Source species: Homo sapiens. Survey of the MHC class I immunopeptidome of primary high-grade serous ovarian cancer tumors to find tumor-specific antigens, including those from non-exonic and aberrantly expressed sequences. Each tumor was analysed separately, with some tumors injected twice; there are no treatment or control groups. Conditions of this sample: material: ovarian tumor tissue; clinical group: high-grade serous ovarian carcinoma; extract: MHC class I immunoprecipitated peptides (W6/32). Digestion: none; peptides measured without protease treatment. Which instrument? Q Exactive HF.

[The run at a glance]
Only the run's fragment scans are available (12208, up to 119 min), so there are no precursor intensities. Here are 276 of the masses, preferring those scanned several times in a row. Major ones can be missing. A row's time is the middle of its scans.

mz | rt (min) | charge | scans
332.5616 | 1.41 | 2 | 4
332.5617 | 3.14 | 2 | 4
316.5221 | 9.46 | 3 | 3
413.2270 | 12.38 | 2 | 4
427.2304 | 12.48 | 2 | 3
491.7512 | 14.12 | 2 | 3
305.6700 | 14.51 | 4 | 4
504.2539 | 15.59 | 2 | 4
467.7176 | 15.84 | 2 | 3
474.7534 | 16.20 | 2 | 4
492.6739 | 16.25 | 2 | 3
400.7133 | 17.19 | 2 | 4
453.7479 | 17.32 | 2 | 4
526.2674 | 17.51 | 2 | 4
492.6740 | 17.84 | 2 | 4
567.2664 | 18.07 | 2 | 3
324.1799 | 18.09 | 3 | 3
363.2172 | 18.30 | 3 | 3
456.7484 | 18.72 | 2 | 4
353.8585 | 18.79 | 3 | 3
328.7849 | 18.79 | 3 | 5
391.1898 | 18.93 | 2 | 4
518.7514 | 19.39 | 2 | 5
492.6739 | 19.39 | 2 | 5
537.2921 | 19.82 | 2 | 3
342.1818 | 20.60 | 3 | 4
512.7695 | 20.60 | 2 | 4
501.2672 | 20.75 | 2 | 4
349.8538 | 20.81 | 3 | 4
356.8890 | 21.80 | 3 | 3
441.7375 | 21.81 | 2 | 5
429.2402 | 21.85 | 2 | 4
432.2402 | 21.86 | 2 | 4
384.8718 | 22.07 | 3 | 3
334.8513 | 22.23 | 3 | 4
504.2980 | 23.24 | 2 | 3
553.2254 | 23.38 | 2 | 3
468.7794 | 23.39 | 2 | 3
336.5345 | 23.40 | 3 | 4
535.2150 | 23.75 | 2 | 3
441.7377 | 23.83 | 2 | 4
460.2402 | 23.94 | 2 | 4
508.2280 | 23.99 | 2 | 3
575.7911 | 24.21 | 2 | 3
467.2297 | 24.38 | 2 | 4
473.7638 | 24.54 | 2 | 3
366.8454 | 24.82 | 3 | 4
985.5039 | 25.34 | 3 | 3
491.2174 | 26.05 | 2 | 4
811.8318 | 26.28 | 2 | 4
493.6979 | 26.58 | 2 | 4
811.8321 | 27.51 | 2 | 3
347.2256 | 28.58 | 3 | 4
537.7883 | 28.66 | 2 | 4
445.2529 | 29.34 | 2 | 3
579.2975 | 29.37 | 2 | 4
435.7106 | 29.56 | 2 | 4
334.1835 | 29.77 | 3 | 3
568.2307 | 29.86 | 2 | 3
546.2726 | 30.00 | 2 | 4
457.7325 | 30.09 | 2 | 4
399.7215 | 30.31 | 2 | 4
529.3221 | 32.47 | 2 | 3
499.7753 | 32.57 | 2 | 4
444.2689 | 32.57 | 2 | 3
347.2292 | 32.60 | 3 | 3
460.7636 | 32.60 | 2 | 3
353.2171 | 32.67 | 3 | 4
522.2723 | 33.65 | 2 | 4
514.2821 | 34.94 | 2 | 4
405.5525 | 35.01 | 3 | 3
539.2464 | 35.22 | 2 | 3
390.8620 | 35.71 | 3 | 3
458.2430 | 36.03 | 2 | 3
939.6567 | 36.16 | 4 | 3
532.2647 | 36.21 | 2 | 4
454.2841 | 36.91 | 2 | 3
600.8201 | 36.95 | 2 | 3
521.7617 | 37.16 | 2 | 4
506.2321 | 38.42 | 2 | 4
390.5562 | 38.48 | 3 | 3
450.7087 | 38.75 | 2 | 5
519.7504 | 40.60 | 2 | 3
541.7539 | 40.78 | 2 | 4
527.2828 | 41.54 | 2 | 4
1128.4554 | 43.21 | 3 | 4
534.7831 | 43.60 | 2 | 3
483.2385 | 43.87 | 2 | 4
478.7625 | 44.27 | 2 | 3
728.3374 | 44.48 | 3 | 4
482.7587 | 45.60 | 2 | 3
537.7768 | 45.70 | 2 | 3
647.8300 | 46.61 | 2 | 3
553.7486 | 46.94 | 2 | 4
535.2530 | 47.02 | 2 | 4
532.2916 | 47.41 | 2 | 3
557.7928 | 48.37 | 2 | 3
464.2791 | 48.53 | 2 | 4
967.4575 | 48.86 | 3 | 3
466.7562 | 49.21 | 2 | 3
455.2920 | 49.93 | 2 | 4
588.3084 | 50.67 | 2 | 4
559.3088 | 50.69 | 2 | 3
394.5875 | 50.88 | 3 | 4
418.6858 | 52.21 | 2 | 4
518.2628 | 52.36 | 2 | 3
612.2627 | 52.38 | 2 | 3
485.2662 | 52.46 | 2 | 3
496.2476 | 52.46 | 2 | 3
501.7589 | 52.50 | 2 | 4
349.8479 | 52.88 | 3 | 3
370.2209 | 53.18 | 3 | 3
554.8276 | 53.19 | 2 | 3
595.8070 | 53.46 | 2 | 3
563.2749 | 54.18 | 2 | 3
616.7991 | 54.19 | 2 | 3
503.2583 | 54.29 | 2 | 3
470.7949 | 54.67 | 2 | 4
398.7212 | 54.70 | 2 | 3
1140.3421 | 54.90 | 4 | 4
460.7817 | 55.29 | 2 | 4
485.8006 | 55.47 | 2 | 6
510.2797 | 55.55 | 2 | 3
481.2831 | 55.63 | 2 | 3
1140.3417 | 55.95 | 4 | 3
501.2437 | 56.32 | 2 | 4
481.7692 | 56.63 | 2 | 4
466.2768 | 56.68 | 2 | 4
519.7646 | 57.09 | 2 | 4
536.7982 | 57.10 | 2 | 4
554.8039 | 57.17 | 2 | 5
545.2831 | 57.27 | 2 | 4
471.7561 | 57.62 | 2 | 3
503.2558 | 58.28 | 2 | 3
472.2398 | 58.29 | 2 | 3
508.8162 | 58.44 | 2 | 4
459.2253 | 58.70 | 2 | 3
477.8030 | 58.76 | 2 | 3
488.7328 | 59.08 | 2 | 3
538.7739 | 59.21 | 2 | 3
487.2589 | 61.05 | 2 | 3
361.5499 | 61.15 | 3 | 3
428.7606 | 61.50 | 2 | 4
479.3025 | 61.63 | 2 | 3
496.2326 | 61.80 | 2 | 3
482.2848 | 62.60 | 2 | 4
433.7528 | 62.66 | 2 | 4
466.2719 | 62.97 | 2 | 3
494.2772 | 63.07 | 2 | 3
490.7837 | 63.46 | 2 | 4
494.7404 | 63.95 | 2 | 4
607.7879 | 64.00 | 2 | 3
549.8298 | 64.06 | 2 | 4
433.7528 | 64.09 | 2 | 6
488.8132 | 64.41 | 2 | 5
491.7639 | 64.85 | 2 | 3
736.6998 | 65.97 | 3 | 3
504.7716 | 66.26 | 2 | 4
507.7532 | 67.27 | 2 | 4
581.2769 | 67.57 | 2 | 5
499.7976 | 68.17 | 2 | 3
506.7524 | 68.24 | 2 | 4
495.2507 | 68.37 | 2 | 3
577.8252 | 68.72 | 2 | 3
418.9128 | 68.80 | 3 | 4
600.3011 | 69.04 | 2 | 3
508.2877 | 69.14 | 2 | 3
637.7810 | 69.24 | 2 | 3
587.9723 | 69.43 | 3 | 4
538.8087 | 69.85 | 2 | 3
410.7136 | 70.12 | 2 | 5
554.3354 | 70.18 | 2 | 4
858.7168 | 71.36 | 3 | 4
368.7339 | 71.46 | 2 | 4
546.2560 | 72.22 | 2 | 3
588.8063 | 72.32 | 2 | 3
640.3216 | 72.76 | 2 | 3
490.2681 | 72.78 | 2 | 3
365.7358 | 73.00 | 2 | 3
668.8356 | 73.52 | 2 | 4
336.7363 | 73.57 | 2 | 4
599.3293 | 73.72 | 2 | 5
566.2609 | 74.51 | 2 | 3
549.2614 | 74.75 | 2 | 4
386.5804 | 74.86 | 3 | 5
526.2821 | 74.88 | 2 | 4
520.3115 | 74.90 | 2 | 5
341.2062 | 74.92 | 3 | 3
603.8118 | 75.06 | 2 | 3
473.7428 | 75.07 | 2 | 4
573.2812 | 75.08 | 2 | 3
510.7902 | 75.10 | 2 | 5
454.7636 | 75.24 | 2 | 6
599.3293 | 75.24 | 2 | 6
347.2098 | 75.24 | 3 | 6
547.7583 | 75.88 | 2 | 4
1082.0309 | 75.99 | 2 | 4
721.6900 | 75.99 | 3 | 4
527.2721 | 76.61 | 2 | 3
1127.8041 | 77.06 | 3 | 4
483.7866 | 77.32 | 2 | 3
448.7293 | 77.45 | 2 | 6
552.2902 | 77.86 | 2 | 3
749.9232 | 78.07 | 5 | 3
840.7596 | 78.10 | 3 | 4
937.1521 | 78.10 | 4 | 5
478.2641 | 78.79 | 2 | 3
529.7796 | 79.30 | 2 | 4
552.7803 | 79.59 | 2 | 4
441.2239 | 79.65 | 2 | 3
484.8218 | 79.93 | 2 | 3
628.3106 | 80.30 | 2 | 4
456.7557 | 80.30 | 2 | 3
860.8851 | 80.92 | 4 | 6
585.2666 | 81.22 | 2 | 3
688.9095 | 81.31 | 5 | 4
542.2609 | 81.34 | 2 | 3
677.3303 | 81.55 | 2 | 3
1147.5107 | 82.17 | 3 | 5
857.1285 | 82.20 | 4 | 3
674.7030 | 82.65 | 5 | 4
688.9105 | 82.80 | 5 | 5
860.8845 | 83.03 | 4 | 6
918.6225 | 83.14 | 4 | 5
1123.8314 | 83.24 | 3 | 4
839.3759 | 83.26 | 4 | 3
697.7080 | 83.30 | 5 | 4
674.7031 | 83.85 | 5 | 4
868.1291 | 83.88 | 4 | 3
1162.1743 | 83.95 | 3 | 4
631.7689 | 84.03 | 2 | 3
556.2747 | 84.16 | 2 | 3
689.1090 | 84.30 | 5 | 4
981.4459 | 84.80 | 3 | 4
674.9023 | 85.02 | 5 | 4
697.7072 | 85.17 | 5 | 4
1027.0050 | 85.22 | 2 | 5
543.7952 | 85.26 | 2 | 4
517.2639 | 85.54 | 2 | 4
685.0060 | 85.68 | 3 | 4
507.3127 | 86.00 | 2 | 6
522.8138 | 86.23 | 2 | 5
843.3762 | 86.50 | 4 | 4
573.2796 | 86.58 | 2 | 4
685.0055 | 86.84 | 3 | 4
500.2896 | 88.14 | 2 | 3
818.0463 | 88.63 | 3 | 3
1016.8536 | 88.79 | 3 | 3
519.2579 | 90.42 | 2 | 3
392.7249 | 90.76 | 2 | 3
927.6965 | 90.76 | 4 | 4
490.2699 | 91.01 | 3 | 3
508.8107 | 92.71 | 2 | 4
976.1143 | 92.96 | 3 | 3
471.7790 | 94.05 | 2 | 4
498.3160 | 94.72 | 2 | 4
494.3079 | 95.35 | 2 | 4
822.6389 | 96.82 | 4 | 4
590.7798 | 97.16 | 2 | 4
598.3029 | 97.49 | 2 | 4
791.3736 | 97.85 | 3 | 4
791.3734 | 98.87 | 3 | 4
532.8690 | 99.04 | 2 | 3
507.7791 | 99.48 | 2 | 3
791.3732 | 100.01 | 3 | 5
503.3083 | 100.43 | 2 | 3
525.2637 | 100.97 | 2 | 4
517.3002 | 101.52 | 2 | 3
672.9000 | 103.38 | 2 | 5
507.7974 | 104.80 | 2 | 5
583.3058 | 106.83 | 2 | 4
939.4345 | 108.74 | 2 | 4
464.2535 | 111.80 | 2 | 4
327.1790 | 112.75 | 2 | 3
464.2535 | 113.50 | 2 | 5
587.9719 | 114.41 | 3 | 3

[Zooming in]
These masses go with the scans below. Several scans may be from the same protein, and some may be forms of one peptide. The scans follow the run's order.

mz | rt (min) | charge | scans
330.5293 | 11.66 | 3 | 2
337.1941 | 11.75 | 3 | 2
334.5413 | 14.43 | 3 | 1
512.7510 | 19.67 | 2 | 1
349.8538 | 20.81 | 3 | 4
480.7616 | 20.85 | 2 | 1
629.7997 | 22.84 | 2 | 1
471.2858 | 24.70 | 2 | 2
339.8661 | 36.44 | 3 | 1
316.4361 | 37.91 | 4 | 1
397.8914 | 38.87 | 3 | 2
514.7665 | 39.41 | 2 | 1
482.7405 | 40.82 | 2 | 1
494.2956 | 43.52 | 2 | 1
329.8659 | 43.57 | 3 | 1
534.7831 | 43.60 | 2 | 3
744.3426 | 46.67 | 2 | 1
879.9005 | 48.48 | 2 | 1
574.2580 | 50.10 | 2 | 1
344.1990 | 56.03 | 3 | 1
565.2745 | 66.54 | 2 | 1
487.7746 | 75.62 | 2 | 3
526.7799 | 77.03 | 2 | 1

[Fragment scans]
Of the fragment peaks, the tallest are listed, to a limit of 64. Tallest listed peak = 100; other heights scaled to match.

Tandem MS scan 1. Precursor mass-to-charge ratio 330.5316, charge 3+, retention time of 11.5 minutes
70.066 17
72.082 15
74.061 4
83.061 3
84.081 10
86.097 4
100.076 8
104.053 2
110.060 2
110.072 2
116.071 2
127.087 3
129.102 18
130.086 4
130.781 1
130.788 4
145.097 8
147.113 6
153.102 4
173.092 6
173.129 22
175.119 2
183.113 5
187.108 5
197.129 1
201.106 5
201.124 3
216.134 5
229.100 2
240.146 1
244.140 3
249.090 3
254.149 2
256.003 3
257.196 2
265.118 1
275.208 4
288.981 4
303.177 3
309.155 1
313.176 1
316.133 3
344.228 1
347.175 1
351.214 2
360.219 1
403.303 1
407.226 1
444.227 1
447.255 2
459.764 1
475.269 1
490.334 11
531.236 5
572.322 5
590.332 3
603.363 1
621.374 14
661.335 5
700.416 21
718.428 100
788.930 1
Peptide call: ATVPMSKKK (0.99)
Source protein: RING-type E3 ubiquitin-protein ligase PPIL2 (PPIL2, Q13356)
Ion assignments: y1 147.11; y1(2+) 74.06; y2 275.21; y3 403.30; y4 490.33; y5 621.37; y6 718.43; y6(3+) 240.15; b2 173.09; y1-H2O 129.10; y1-NH3 130.09; y2-H2O 257.20; y5-H2O 603.36; y6-H2O 700.42; b3-H2O 254.15; a2 145.10; int(TV-CO) 173.13; int(TV-H2O) 183.11; int(VP) 197.13; int(PM-CO) 201.11; int(TV) 201.12; int(SK) 216.13; int(PM) 229.10; int(PMS) 316.13; int(SKK) 344.23; int(MSK) 347.18; int(PMSK) 444.23; int(MSKK) 475.27; int(PMSKK) 572.32; imm P 70.07; imm V 72.08; imm K-NH3 84.08; imm M 104.05

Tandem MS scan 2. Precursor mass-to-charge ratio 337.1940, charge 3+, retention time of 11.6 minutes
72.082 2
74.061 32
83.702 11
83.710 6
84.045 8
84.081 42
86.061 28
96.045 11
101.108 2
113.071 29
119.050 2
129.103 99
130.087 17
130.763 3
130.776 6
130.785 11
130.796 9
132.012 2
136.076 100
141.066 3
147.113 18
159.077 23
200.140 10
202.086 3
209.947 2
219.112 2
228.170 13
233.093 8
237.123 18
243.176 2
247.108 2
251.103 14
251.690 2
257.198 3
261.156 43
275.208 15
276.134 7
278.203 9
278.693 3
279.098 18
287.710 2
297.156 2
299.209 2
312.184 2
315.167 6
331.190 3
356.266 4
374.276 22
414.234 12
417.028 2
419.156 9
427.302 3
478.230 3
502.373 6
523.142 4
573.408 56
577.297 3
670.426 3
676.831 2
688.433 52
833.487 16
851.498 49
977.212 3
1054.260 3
Peptide call: GTYDAKVKK (0.99)
Source protein: Tubulin polymerization-promoting protein family member 3 (TPPP3, Q9BW30)
Ion assignments: y1 147.11; y1(2+) 74.06; y2 275.21; y3 374.28; y4 502.37; y4(2+) 251.69; y5 573.41; y6 688.43; y7 851.50; b2 159.08; y1-H2O 129.10; y1-NH3 130.09; y2-H2O 257.20; y3-H2O 356.27; y4-NH3(2+) 243.18; y5-NH3(2+) 278.69; y6-H2O 670.43; y7-H2O 833.49; b2-H2O 141.07; b4-H2O 419.16; parent-H2O(3+) 331.19; int(AK) 200.14; int(KV) 228.17; int(YD-CO) 251.10; int(YD) 279.10; int(AKV) 299.21; int(DAK) 315.17; int(DAKV) 414.23; int(AKVK) 427.30; int(YDAK) 478.23; imm V 72.08; imm K-NH3 84.08; imm K 101.11; imm Y 136.08

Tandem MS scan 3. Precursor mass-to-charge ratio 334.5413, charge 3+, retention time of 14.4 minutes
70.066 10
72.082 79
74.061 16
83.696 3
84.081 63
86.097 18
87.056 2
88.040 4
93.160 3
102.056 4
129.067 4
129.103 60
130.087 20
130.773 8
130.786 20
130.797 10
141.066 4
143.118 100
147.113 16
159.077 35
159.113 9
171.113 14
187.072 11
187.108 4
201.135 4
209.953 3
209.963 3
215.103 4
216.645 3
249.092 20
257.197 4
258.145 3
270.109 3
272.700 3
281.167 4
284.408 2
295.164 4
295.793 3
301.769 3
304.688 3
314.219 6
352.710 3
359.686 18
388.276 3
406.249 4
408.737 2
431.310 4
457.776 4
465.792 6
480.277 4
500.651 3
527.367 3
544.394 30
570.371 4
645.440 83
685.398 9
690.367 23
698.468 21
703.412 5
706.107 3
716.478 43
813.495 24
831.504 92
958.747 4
Peptide call: AVDATLRKK (0.99)
Source protein: Protein AAR2 homolog (AAR2, Q9Y312)
Ion assignments: y1 147.11; y1(2+) 74.06; y3 431.31; y4 544.39; y4(2+) 272.70; y5 645.44; y6 716.48; y7 831.50; y8(2+) 465.79; b2 171.11; y1-H2O 129.10; y1-NH3 130.09; y2-H2O 257.20; y4-NH3 527.37; y5-H2O(2+) 314.22; y6-H2O 698.47; y7-H2O 813.50; a2 143.12; a3 258.15; int(DA-CO) 159.08; int(DA) 187.07; int(VD-CO) 187.11; int(VD) 215.10; imm V 72.08; imm K-NH3 84.08; imm L/I 86.10; imm D 88.04

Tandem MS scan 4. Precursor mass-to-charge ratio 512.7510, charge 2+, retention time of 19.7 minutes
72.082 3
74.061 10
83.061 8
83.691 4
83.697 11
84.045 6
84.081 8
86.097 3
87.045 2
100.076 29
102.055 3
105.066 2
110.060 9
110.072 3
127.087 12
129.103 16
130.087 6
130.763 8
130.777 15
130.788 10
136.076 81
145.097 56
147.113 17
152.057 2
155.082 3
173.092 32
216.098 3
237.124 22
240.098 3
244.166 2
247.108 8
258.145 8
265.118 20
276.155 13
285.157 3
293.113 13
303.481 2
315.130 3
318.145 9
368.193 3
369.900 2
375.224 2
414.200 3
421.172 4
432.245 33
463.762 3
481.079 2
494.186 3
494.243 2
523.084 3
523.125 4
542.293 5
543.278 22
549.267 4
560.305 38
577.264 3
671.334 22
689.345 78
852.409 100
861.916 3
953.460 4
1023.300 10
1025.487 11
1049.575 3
Peptide call: ATYEQGVEK (0.99)
Source protein: T cell receptor beta variable 20-1 (TRBV20-1, A0A075B6N2)
Ion assignments: y1 147.11; y2 276.16; y3 375.22; y4 432.25; y5 560.31; y6 689.35; y7 852.41; y8 953.46; b2 173.09; y1-H2O 129.10; y1-NH3 130.09; y2-H2O 258.15; y5-H2O 542.29; y5-NH3 543.28; y6-H2O 671.33; b2-H2O 155.08; b3-H2O 318.15; a2 145.10; int(TY-CO) 237.12; int(TY-H2O) 247.11; int(TY) 265.12; int(QGV) 285.16; int(YE) 293.11; int(EQG) 315.13; int(EQGV) 414.20; int(YEQ) 421.17; imm V 72.08; imm T 74.06; imm E-H2O 84.05; imm K-NH3 84.08; imm E 102.06; imm Y 136.08

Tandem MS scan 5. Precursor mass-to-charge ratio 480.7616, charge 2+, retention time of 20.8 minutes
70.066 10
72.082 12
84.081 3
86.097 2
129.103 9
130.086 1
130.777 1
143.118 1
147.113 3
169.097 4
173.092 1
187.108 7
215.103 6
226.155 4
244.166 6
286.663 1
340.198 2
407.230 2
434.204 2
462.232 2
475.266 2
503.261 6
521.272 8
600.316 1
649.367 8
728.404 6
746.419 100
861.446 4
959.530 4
Peptide call: VDPKNYPK (0.99)
Source protein: Interleukin-1 beta (IL1B, P01584)
Ion assignments: y1 147.11; y2 244.17; y3 407.23; y4 521.27; y5 649.37; y6 746.42; y7 861.45; b2 215.10; y1-H2O 129.10; y1-NH3 130.09; y2-H2O 226.16; y4-H2O 503.26; a2 187.11; int(PKN) 340.20; int(PKNYP) 600.32; imm P 70.07; imm V 72.08; imm K-NH3 84.08

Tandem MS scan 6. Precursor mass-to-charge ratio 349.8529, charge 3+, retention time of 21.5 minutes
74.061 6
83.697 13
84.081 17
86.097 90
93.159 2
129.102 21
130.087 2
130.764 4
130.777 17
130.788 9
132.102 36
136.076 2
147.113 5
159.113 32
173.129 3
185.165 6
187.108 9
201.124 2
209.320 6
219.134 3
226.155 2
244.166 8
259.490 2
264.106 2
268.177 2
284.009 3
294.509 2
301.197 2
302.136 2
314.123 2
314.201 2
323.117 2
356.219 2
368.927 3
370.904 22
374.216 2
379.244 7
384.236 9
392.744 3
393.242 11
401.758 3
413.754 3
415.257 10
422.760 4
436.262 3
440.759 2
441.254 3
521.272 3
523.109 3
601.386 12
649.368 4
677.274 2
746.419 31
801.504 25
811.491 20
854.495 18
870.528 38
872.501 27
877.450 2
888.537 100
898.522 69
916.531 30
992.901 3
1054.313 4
Relative to scan 5, the neutral mass is about 87.03 Da heavier. Recurring here: scan 5's y1, y2, y4, y5 and y6. Shifted by that mass: that scan's b2 to 302.14 (b3 here).
Peptide call: SVDPKNYPK (0.90)
Source protein: Interleukin-1 beta (IL1B, P01584)
Ion assignments: y1 147.11; y1(2+) 74.06; y2 244.17; y4 521.27; y5 649.37; y6 746.42; b2 187.11; b3 302.14; y1-H2O 129.10; y1-NH3 130.09; y2-H2O 226.16; a2 159.11; imm K-NH3 84.08; imm Y 136.08

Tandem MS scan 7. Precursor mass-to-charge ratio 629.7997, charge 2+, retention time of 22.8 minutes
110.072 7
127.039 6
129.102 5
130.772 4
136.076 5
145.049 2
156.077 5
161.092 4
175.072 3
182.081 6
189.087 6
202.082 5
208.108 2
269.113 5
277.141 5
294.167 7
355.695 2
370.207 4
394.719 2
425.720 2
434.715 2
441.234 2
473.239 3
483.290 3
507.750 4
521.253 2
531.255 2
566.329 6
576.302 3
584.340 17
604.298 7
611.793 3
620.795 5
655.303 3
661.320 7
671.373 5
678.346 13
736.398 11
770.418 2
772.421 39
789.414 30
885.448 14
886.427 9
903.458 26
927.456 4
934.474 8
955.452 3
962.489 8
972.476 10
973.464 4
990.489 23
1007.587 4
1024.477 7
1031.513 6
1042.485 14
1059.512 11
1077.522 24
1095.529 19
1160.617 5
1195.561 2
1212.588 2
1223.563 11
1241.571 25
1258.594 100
Peptide call: HRFYGKNSSY (0.99)
Source protein: Ras GTPase-activating protein-binding protein 1 (G3BP1, Q13283)
Ion assignments: y1 182.08; y2 269.11; y6 655.30; b2 294.17; b3 441.23; b4 604.30; b5 661.32; b6 789.41; b7 903.46; b8 990.49; b9 1077.52; b2-NH3 277.14; b7-H2O 885.45; b7-NH3 886.43; b8-H2O 972.48; b8-NH3 973.46; b9-H2O 1059.51; a4 576.30; a8 962.49; parent-H2O(2+) 620.80; parent 1258.59; imm H 110.07; imm Y 136.08

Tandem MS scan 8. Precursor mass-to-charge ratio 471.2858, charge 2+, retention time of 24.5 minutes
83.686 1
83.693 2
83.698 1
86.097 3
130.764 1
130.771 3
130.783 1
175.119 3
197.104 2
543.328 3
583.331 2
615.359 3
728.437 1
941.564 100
Peptide call: no peptide assigned

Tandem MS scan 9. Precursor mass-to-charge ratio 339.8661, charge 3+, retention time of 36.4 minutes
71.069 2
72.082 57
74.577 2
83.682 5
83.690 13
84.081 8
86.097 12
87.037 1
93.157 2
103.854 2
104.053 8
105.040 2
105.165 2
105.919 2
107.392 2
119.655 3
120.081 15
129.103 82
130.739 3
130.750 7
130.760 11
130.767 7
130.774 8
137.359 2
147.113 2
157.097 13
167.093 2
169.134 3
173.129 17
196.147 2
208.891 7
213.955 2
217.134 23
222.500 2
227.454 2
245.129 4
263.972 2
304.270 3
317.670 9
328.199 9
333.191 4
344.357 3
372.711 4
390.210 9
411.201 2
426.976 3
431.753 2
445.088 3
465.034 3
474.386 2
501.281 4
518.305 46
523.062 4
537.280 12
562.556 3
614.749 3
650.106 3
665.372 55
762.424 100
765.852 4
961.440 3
Peptide call: GVVPFSQRK (0.99)
Source protein: E3 ubiquitin-protein ligase UBR5 (UBR5, O95071)
Ion assignments: y1 147.11; y4 518.31; y5 665.37; y5(2+) 333.19; y6 762.42; b2 157.10; y4-NH3 501.28; y6-H2O(2+) 372.71; a2 129.10; int(PF-CO) 217.13; int(PF) 245.13; imm V 72.08; imm K-NH3 84.08; imm F 120.08

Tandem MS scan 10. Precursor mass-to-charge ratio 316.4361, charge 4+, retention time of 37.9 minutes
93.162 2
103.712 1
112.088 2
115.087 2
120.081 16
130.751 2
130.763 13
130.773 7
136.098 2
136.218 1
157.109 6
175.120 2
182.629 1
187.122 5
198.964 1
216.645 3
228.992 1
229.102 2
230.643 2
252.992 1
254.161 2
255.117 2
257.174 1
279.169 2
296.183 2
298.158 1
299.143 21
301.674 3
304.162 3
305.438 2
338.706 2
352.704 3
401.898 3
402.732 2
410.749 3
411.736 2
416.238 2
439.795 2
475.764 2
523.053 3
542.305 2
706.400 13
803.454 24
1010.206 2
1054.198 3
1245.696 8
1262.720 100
Peptide call: RRFPFVRER (0.99)
Source protein: Regulator of microtubule dynamics protein 3 (RMDN3, Q96TC7)
Ion assignments: y1 175.12; y2 304.16; y5 706.40; y7(2+) 475.76; b2(2+) 157.11; b3(2+) 230.64; b4(2+) 279.17; b5(2+) 352.70; y4-NH3 542.31; b2-NH3 296.18; parent 1262.72; imm R-NH3 112.09; imm F 120.08

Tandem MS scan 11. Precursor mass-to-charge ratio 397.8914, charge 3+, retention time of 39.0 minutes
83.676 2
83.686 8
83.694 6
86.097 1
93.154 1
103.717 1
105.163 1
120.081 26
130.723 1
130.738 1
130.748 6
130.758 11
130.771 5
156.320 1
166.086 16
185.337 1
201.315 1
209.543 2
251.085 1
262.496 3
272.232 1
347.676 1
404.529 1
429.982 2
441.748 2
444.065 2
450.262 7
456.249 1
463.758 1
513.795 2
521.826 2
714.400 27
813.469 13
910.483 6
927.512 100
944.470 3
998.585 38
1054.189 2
Peptide call: RRKGTDVNVF (0.90)
Source protein: Annexin A1 (ANXA1, P04083)
Ion assignments: y1 166.09; b6 714.40; b7 813.47; b8 927.51; b9(2+) 513.80; b8-NH3 910.48; imm F 120.08

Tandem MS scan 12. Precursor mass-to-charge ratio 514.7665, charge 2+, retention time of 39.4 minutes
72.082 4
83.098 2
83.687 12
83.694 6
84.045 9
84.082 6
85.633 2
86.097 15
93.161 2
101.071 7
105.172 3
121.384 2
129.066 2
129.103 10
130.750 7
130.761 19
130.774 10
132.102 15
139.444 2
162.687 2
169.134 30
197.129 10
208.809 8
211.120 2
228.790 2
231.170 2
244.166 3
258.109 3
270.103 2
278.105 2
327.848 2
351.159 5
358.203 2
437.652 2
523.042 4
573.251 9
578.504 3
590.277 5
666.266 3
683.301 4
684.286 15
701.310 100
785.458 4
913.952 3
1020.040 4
Peptide call: KEGEEQPVL (0.90)
Source protein: E3 ubiquitin-protein ligase UBR5 (UBR5, O95071)
Ion assignments: y1 132.10; y2 231.17; b5 573.25; b6 701.31; b6(2+) 351.16; b6-H2O 683.30; b6-NH3 684.29; int(PV-CO) 169.13; int(PV) 197.13; int(EQ) 258.11; imm V 72.08; imm E-H2O 84.05; imm K-NH3 84.08; imm L/I 86.10; imm Q 101.07

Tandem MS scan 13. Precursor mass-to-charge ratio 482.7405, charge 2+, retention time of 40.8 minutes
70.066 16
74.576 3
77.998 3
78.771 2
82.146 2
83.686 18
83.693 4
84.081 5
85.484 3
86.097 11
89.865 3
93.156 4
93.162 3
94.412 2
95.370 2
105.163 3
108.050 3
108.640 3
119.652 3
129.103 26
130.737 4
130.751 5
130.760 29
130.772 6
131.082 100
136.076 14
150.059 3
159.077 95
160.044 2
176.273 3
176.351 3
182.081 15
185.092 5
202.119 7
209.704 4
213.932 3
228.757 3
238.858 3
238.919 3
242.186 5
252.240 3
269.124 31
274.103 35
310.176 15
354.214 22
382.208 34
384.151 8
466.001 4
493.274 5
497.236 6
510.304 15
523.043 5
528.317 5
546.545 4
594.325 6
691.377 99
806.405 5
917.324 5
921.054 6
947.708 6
Peptide call: SADPGNLKY (0.99)
Source protein: Putative uncharacterized SMG1-like protein (Q6P435)
Ion assignments: y1 182.08; y2 310.18; y5 594.33; y6 691.38; y7 806.41; b2 159.08; b3 274.10; a2 131.08; int(LK) 242.19; int(PGN) 269.12; int(PGNL) 382.21; int(DPGN) 384.15; int(PGNLK) 510.30; imm P 70.07; imm K-NH3 84.08; imm L/I 86.10; imm Y 136.08

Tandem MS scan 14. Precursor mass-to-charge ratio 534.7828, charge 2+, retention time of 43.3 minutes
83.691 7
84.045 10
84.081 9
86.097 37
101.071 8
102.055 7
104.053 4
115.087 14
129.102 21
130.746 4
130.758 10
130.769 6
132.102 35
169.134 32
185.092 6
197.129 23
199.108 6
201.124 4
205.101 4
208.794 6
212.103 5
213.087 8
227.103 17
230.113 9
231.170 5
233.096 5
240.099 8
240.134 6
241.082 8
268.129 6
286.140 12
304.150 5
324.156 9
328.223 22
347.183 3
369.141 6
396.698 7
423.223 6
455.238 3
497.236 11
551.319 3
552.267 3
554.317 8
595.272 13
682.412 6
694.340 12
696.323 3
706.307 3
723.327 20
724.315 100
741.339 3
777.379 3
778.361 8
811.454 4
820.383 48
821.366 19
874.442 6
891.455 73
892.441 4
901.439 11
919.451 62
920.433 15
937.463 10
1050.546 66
Peptide call: QEEKPEPVL (0.99)
Source protein: Ras GTPase-activating protein-binding protein 1 (G3BP1, Q13283)
Ion assignments: y1 132.10; y2 231.17; y3 328.22; y5 554.32; y6 682.41; y7 811.45; b6 741.34; b8 937.46; b2-H2O 240.10; b2-NH3 241.08; b3-H2O 369.14; b4-H2O 497.24; b5-NH3 595.27; b6-H2O 723.33; b6-NH3 724.32; b7-H2O 820.38; b7-NH3 821.37; b8-H2O 919.45; b8-NH3 920.43; a1 101.07; a2 230.11; int(PV-CO) 169.13; int(PV) 197.13; int(PE-CO) 199.11; int(PE) 227.10; int(PEP) 324.16; int(PEPV) 423.22; imm E-H2O 84.05; imm K-NH3 84.08; imm L/I 86.10; imm E 102.06

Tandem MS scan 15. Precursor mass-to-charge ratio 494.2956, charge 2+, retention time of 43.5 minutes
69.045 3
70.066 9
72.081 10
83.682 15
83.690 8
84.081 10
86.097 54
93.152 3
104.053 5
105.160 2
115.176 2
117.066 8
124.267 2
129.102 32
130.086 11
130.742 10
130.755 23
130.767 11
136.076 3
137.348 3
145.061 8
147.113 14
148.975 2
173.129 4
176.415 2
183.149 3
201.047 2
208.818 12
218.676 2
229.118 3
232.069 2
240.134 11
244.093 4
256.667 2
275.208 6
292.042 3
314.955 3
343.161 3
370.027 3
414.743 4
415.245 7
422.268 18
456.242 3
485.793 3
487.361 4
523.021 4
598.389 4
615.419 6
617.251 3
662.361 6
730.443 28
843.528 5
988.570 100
Peptide call: GSLDQVLKK (0.99)
Source protein: Dual specificity mitogen-activated protein kinase kinase 1 (MAP2K1, Q02750)
Ion assignments: y1 147.11; y2 275.21; y4 487.36; y5 615.42; y6 730.44; y7 843.53; y7(2+) 422.27; b2 145.06; y1-H2O 129.10; y1-NH3 130.09; y5-NH3 598.39; b3-H2O 240.13; a2 117.07; int(DQV) 343.16; imm V 72.08; imm K-NH3 84.08; imm L/I 86.10

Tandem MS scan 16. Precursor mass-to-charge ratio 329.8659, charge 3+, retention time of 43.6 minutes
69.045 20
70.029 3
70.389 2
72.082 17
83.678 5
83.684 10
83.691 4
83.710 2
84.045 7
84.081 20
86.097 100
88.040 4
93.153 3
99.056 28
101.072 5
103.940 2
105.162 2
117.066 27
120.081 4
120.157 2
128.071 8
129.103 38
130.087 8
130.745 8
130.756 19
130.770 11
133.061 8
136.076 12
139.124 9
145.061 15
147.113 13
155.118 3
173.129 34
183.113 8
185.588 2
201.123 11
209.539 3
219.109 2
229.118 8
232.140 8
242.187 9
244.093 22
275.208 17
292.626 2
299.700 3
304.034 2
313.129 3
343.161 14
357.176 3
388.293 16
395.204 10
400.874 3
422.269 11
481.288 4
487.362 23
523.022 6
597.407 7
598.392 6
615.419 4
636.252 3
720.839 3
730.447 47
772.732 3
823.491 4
Same neutral mass as scan 15, in a different charge state and at about the same time. The peaks in common include scan 15's b2, y1, y2, y4, y5, y6 and y7(2+).
Peptide call: GSLDQVLKK (0.99)
Source protein: Dual specificity mitogen-activated protein kinase kinase 1 (MAP2K1, Q02750)
Ion assignments: y1 147.11; y2 275.21; y3 388.29; y4 487.36; y5 615.42; y6 730.45; y7(2+) 422.27; b2 145.06; y1-H2O 129.10; y1-NH3 130.09; y5-NH3 598.39; y5-NH3(2+) 299.70; a2 117.07; int(SL-CO) 173.13; int(SL-H2O) 183.11; int(SL) 201.12; int(LD) 229.12; int(LK) 242.19; int(DQ) 244.09; int(DQV) 343.16; int(LDQ) 357.18; imm V 72.08; imm Q-NH3 84.05; imm K-NH3 84.08; imm L/I 86.10; imm D 88.04; imm Q 101.07

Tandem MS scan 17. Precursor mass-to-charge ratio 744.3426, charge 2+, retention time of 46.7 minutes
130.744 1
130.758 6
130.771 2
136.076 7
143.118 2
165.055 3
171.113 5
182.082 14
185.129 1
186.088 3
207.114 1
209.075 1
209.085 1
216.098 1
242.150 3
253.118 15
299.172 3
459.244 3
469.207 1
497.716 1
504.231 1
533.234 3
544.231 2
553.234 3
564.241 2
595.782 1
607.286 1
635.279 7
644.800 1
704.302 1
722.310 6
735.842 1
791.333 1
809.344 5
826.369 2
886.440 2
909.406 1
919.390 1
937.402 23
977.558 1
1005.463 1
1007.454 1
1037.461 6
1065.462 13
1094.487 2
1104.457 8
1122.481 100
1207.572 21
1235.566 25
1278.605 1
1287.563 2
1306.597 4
Peptide call: DYREASSQQGLAY (0.99)
Source protein: Src substrate cortactin (CTTN, Q14247)
Ion assignments: y1 182.08; y2 253.12; b4 564.24; b5 635.28; b6 722.31; b7 809.34; b8 937.40; b8(2+) 469.21; b9 1065.46; b9(2+) 533.23; b10 1122.48; b11 1235.57; b12 1306.60; b6-H2O 704.30; b7-H2O 791.33; b8-H2O 919.39; b10-NH3(2+) 553.23; b12-H2O(2+) 644.80; a5 607.29; a8 909.41; a9 1037.46; a10 1094.49; a11 1207.57; a12 1278.61; int(GL-CO) 143.12; int(GL) 171.11; int(LA) 185.13; int(QG) 186.09; int(SQ) 216.10; int(GLA) 242.15; int(QGL) 299.17; imm Y 136.08

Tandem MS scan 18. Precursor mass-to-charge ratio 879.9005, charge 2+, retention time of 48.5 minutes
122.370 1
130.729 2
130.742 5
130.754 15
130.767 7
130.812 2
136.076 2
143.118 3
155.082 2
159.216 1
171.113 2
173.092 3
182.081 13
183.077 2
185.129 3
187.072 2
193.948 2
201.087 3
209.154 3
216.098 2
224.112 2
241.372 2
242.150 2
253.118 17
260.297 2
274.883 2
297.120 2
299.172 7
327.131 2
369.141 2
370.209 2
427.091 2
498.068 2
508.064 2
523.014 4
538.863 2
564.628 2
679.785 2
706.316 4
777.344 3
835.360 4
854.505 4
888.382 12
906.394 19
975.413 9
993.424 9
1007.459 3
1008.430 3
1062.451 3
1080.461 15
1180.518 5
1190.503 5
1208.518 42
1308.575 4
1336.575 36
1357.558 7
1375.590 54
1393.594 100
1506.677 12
Compared with scan 17, the neutral mass is about 271.12 Da heavier. Shared peaks include scan 17's y1 and y2. Moved by the same mass: that scan's b4 to 835.36 (b7 here), b5 to 906.39 (b8 here), b6 to 993.42 (b9 here), b7 to 1080.46 (b10 here), b8 to 1208.52 (b11 here).
Peptide call: EAADYREASSQQGLAY (0.99)
Source protein: Src substrate cortactin (CTTN, Q14247)
Ion assignments: y1 182.08; y2 253.12; b2 201.09; b6 706.32; b7 835.36; b8 906.39; b9 993.42; b10 1080.46; b11 1208.52; b12 1336.58; b13 1393.59; b14 1506.68; b2-H2O 183.08; b4-H2O 369.14; b8-H2O 888.38; b9-H2O 975.41; b10-H2O 1062.45; b11-H2O 1190.50; b13-H2O 1375.59; a2 173.09; a11 1180.52; a12 1308.58; int(GL-CO) 143.12; int(GL) 171.11; int(LA) 185.13; int(AD) 187.07; int(SQ) 216.10; int(GLA) 242.15; int(QGL) 299.17; int(QGLA) 370.21; imm Y 136.08

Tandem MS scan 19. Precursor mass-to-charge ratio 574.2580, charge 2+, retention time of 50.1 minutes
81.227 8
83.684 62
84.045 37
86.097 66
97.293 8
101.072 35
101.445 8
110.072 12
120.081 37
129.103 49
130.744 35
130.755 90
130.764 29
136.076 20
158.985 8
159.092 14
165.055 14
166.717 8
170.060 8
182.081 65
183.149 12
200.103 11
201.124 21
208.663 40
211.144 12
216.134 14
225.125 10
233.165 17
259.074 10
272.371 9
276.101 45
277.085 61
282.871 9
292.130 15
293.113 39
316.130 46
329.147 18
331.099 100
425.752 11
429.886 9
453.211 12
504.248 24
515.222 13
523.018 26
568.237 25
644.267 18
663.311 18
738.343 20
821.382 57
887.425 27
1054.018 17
Peptide call: no peptide assigned

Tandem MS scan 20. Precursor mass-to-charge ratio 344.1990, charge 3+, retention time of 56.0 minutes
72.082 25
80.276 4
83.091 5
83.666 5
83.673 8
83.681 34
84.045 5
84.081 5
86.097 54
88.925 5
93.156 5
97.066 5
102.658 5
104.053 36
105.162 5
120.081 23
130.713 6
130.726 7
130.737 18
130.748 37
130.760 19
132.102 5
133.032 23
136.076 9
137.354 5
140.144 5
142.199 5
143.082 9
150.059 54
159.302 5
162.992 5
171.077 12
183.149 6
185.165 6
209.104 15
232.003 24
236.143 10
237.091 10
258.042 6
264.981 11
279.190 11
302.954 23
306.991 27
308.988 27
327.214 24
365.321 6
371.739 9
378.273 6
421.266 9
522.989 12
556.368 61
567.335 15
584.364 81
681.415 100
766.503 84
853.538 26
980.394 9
Peptide call: RRTGIPISM (0.99)
Source protein: F-box only protein 21 (FBXO21, O94952)
Ion assignments: y1 150.06; y2 237.09; b4(2+) 236.14; b5 584.36; b6 681.42; b5-NH3 567.34; a5 556.37; imm L/I 86.10; imm M 104.05

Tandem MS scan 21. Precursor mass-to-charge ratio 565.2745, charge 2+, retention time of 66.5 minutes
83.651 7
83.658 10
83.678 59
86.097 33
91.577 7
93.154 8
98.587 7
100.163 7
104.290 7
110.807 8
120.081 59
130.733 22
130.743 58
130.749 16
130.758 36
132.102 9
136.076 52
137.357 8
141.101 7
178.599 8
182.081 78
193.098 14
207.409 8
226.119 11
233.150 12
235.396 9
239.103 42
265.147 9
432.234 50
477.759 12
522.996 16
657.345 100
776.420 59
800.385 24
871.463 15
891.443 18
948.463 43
Peptide call: GRFAPQFSGY (0.99)
Source protein: Ubiquitin carboxyl-terminal hydrolase 4 (USP4, Q13107) (or a close relative)
Ion assignments: y1 182.08; y2 239.10; b4 432.23; b5(2+) 265.15; b6 657.35; b8 891.44; b9 948.46; int(PQ) 226.12; imm F 120.08; imm Y 136.08

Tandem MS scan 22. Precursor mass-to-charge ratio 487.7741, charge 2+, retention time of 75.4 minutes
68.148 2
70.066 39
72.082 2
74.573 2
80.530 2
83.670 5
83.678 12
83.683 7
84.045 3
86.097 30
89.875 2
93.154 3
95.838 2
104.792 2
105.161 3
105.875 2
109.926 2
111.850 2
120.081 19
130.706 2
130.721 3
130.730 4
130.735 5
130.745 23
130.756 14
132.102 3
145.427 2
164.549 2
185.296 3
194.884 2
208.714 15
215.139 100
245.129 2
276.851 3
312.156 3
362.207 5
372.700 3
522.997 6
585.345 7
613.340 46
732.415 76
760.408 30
Peptide call: no reliable match

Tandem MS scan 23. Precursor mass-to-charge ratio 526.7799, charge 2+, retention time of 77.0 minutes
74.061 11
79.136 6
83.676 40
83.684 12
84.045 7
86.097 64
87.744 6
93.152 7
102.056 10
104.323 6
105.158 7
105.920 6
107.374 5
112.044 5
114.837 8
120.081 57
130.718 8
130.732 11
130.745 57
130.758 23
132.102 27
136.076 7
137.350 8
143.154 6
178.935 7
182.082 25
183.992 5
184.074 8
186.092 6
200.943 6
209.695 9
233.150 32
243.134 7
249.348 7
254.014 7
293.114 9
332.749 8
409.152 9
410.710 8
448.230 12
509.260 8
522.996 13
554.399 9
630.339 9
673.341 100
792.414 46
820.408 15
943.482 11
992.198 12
Peptide call: ARYGPQFTL (0.98)
Source protein: Protocadherin gamma-A1 (PCDHGA1, Q9Y5H4) (or a close relative)
Ion assignments: y1 132.10; y2 233.15; b4 448.23; b6 673.34; b7 820.41; b7(2+) 410.71; a7 792.41; imm T 74.06; imm Q-NH3 84.05; imm L/I 86.10; imm F 120.08; imm Y 136.08

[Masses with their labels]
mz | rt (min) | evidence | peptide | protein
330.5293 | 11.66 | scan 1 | ATVPMSKKK | PPIL2
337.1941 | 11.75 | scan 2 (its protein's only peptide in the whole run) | GTYDAKVKK | TPPP3 (rests on one peptide)
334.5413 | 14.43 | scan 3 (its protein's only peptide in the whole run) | AVDATLRKK | AAR2 (rests on one peptide)
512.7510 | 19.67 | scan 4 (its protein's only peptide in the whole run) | ATYEQGVEK | TRBV20-1 (rests on one peptide)
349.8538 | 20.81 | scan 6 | SVDPKNYPK | IL1B
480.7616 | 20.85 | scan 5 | VDPKNYPK | IL1B
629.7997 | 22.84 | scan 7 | HRFYGKNSSY | G3BP1
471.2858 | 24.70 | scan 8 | unknown | -
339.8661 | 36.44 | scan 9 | GVVPFSQRK | UBR5
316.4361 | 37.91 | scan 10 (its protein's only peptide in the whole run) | RRFPFVRER | RMDN3 (rests on one peptide)
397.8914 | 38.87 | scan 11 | RRKGTDVNVF | ANXA1
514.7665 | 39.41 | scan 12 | KEGEEQPVL | UBR5
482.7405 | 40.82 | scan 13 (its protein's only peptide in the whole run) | SADPGNLKY | Putative uncharacterized SMG1-like protein (Q6P435) (rests on one peptide)
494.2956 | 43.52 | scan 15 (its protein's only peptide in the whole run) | GSLDQVLKK | MAP2K1 (rests on one peptide)
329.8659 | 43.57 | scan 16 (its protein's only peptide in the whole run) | GSLDQVLKK | MAP2K1 (rests on one peptide)
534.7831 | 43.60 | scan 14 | QEEKPEPVL | G3BP1
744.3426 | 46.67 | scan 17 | DYREASSQQGLAY | CTTN
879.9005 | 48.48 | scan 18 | EAADYREASSQQGLAY | CTTN
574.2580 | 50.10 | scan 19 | unknown | -
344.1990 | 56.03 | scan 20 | RRTGIPISM | FBXO21
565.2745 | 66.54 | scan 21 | GRFAPQFSGY | USP4 (or a close relative)
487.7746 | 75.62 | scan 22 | unknown | -
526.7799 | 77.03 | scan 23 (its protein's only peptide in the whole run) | ARYGPQFTL | PCDHGA1 (or a close relative) (rests on one peptide)

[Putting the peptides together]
- Scans 5 and 6: 2 peptides of Interleukin-1 beta (IL1B, P01584). These scans cover residues 200-208 of its 269 residues.
- Scans 7 and 14: 2 peptides of Ras GTPase-activating protein-binding protein 1 (G3BP1, Q13283). These scans cover residues 31-40 and 211-219 of its 466 residues.
- Scans 9 and 12: 2 peptides of E3 ubiquitin-protein ligase UBR5 (UBR5, O95071). These scans cover residues 495-503 and 2120-2128 of its 2799 residues.
- Scans 17 and 18: 2 peptides of Src substrate cortactin (CTTN, Q14247). These scans cover residues 449-464 of its 550 residues.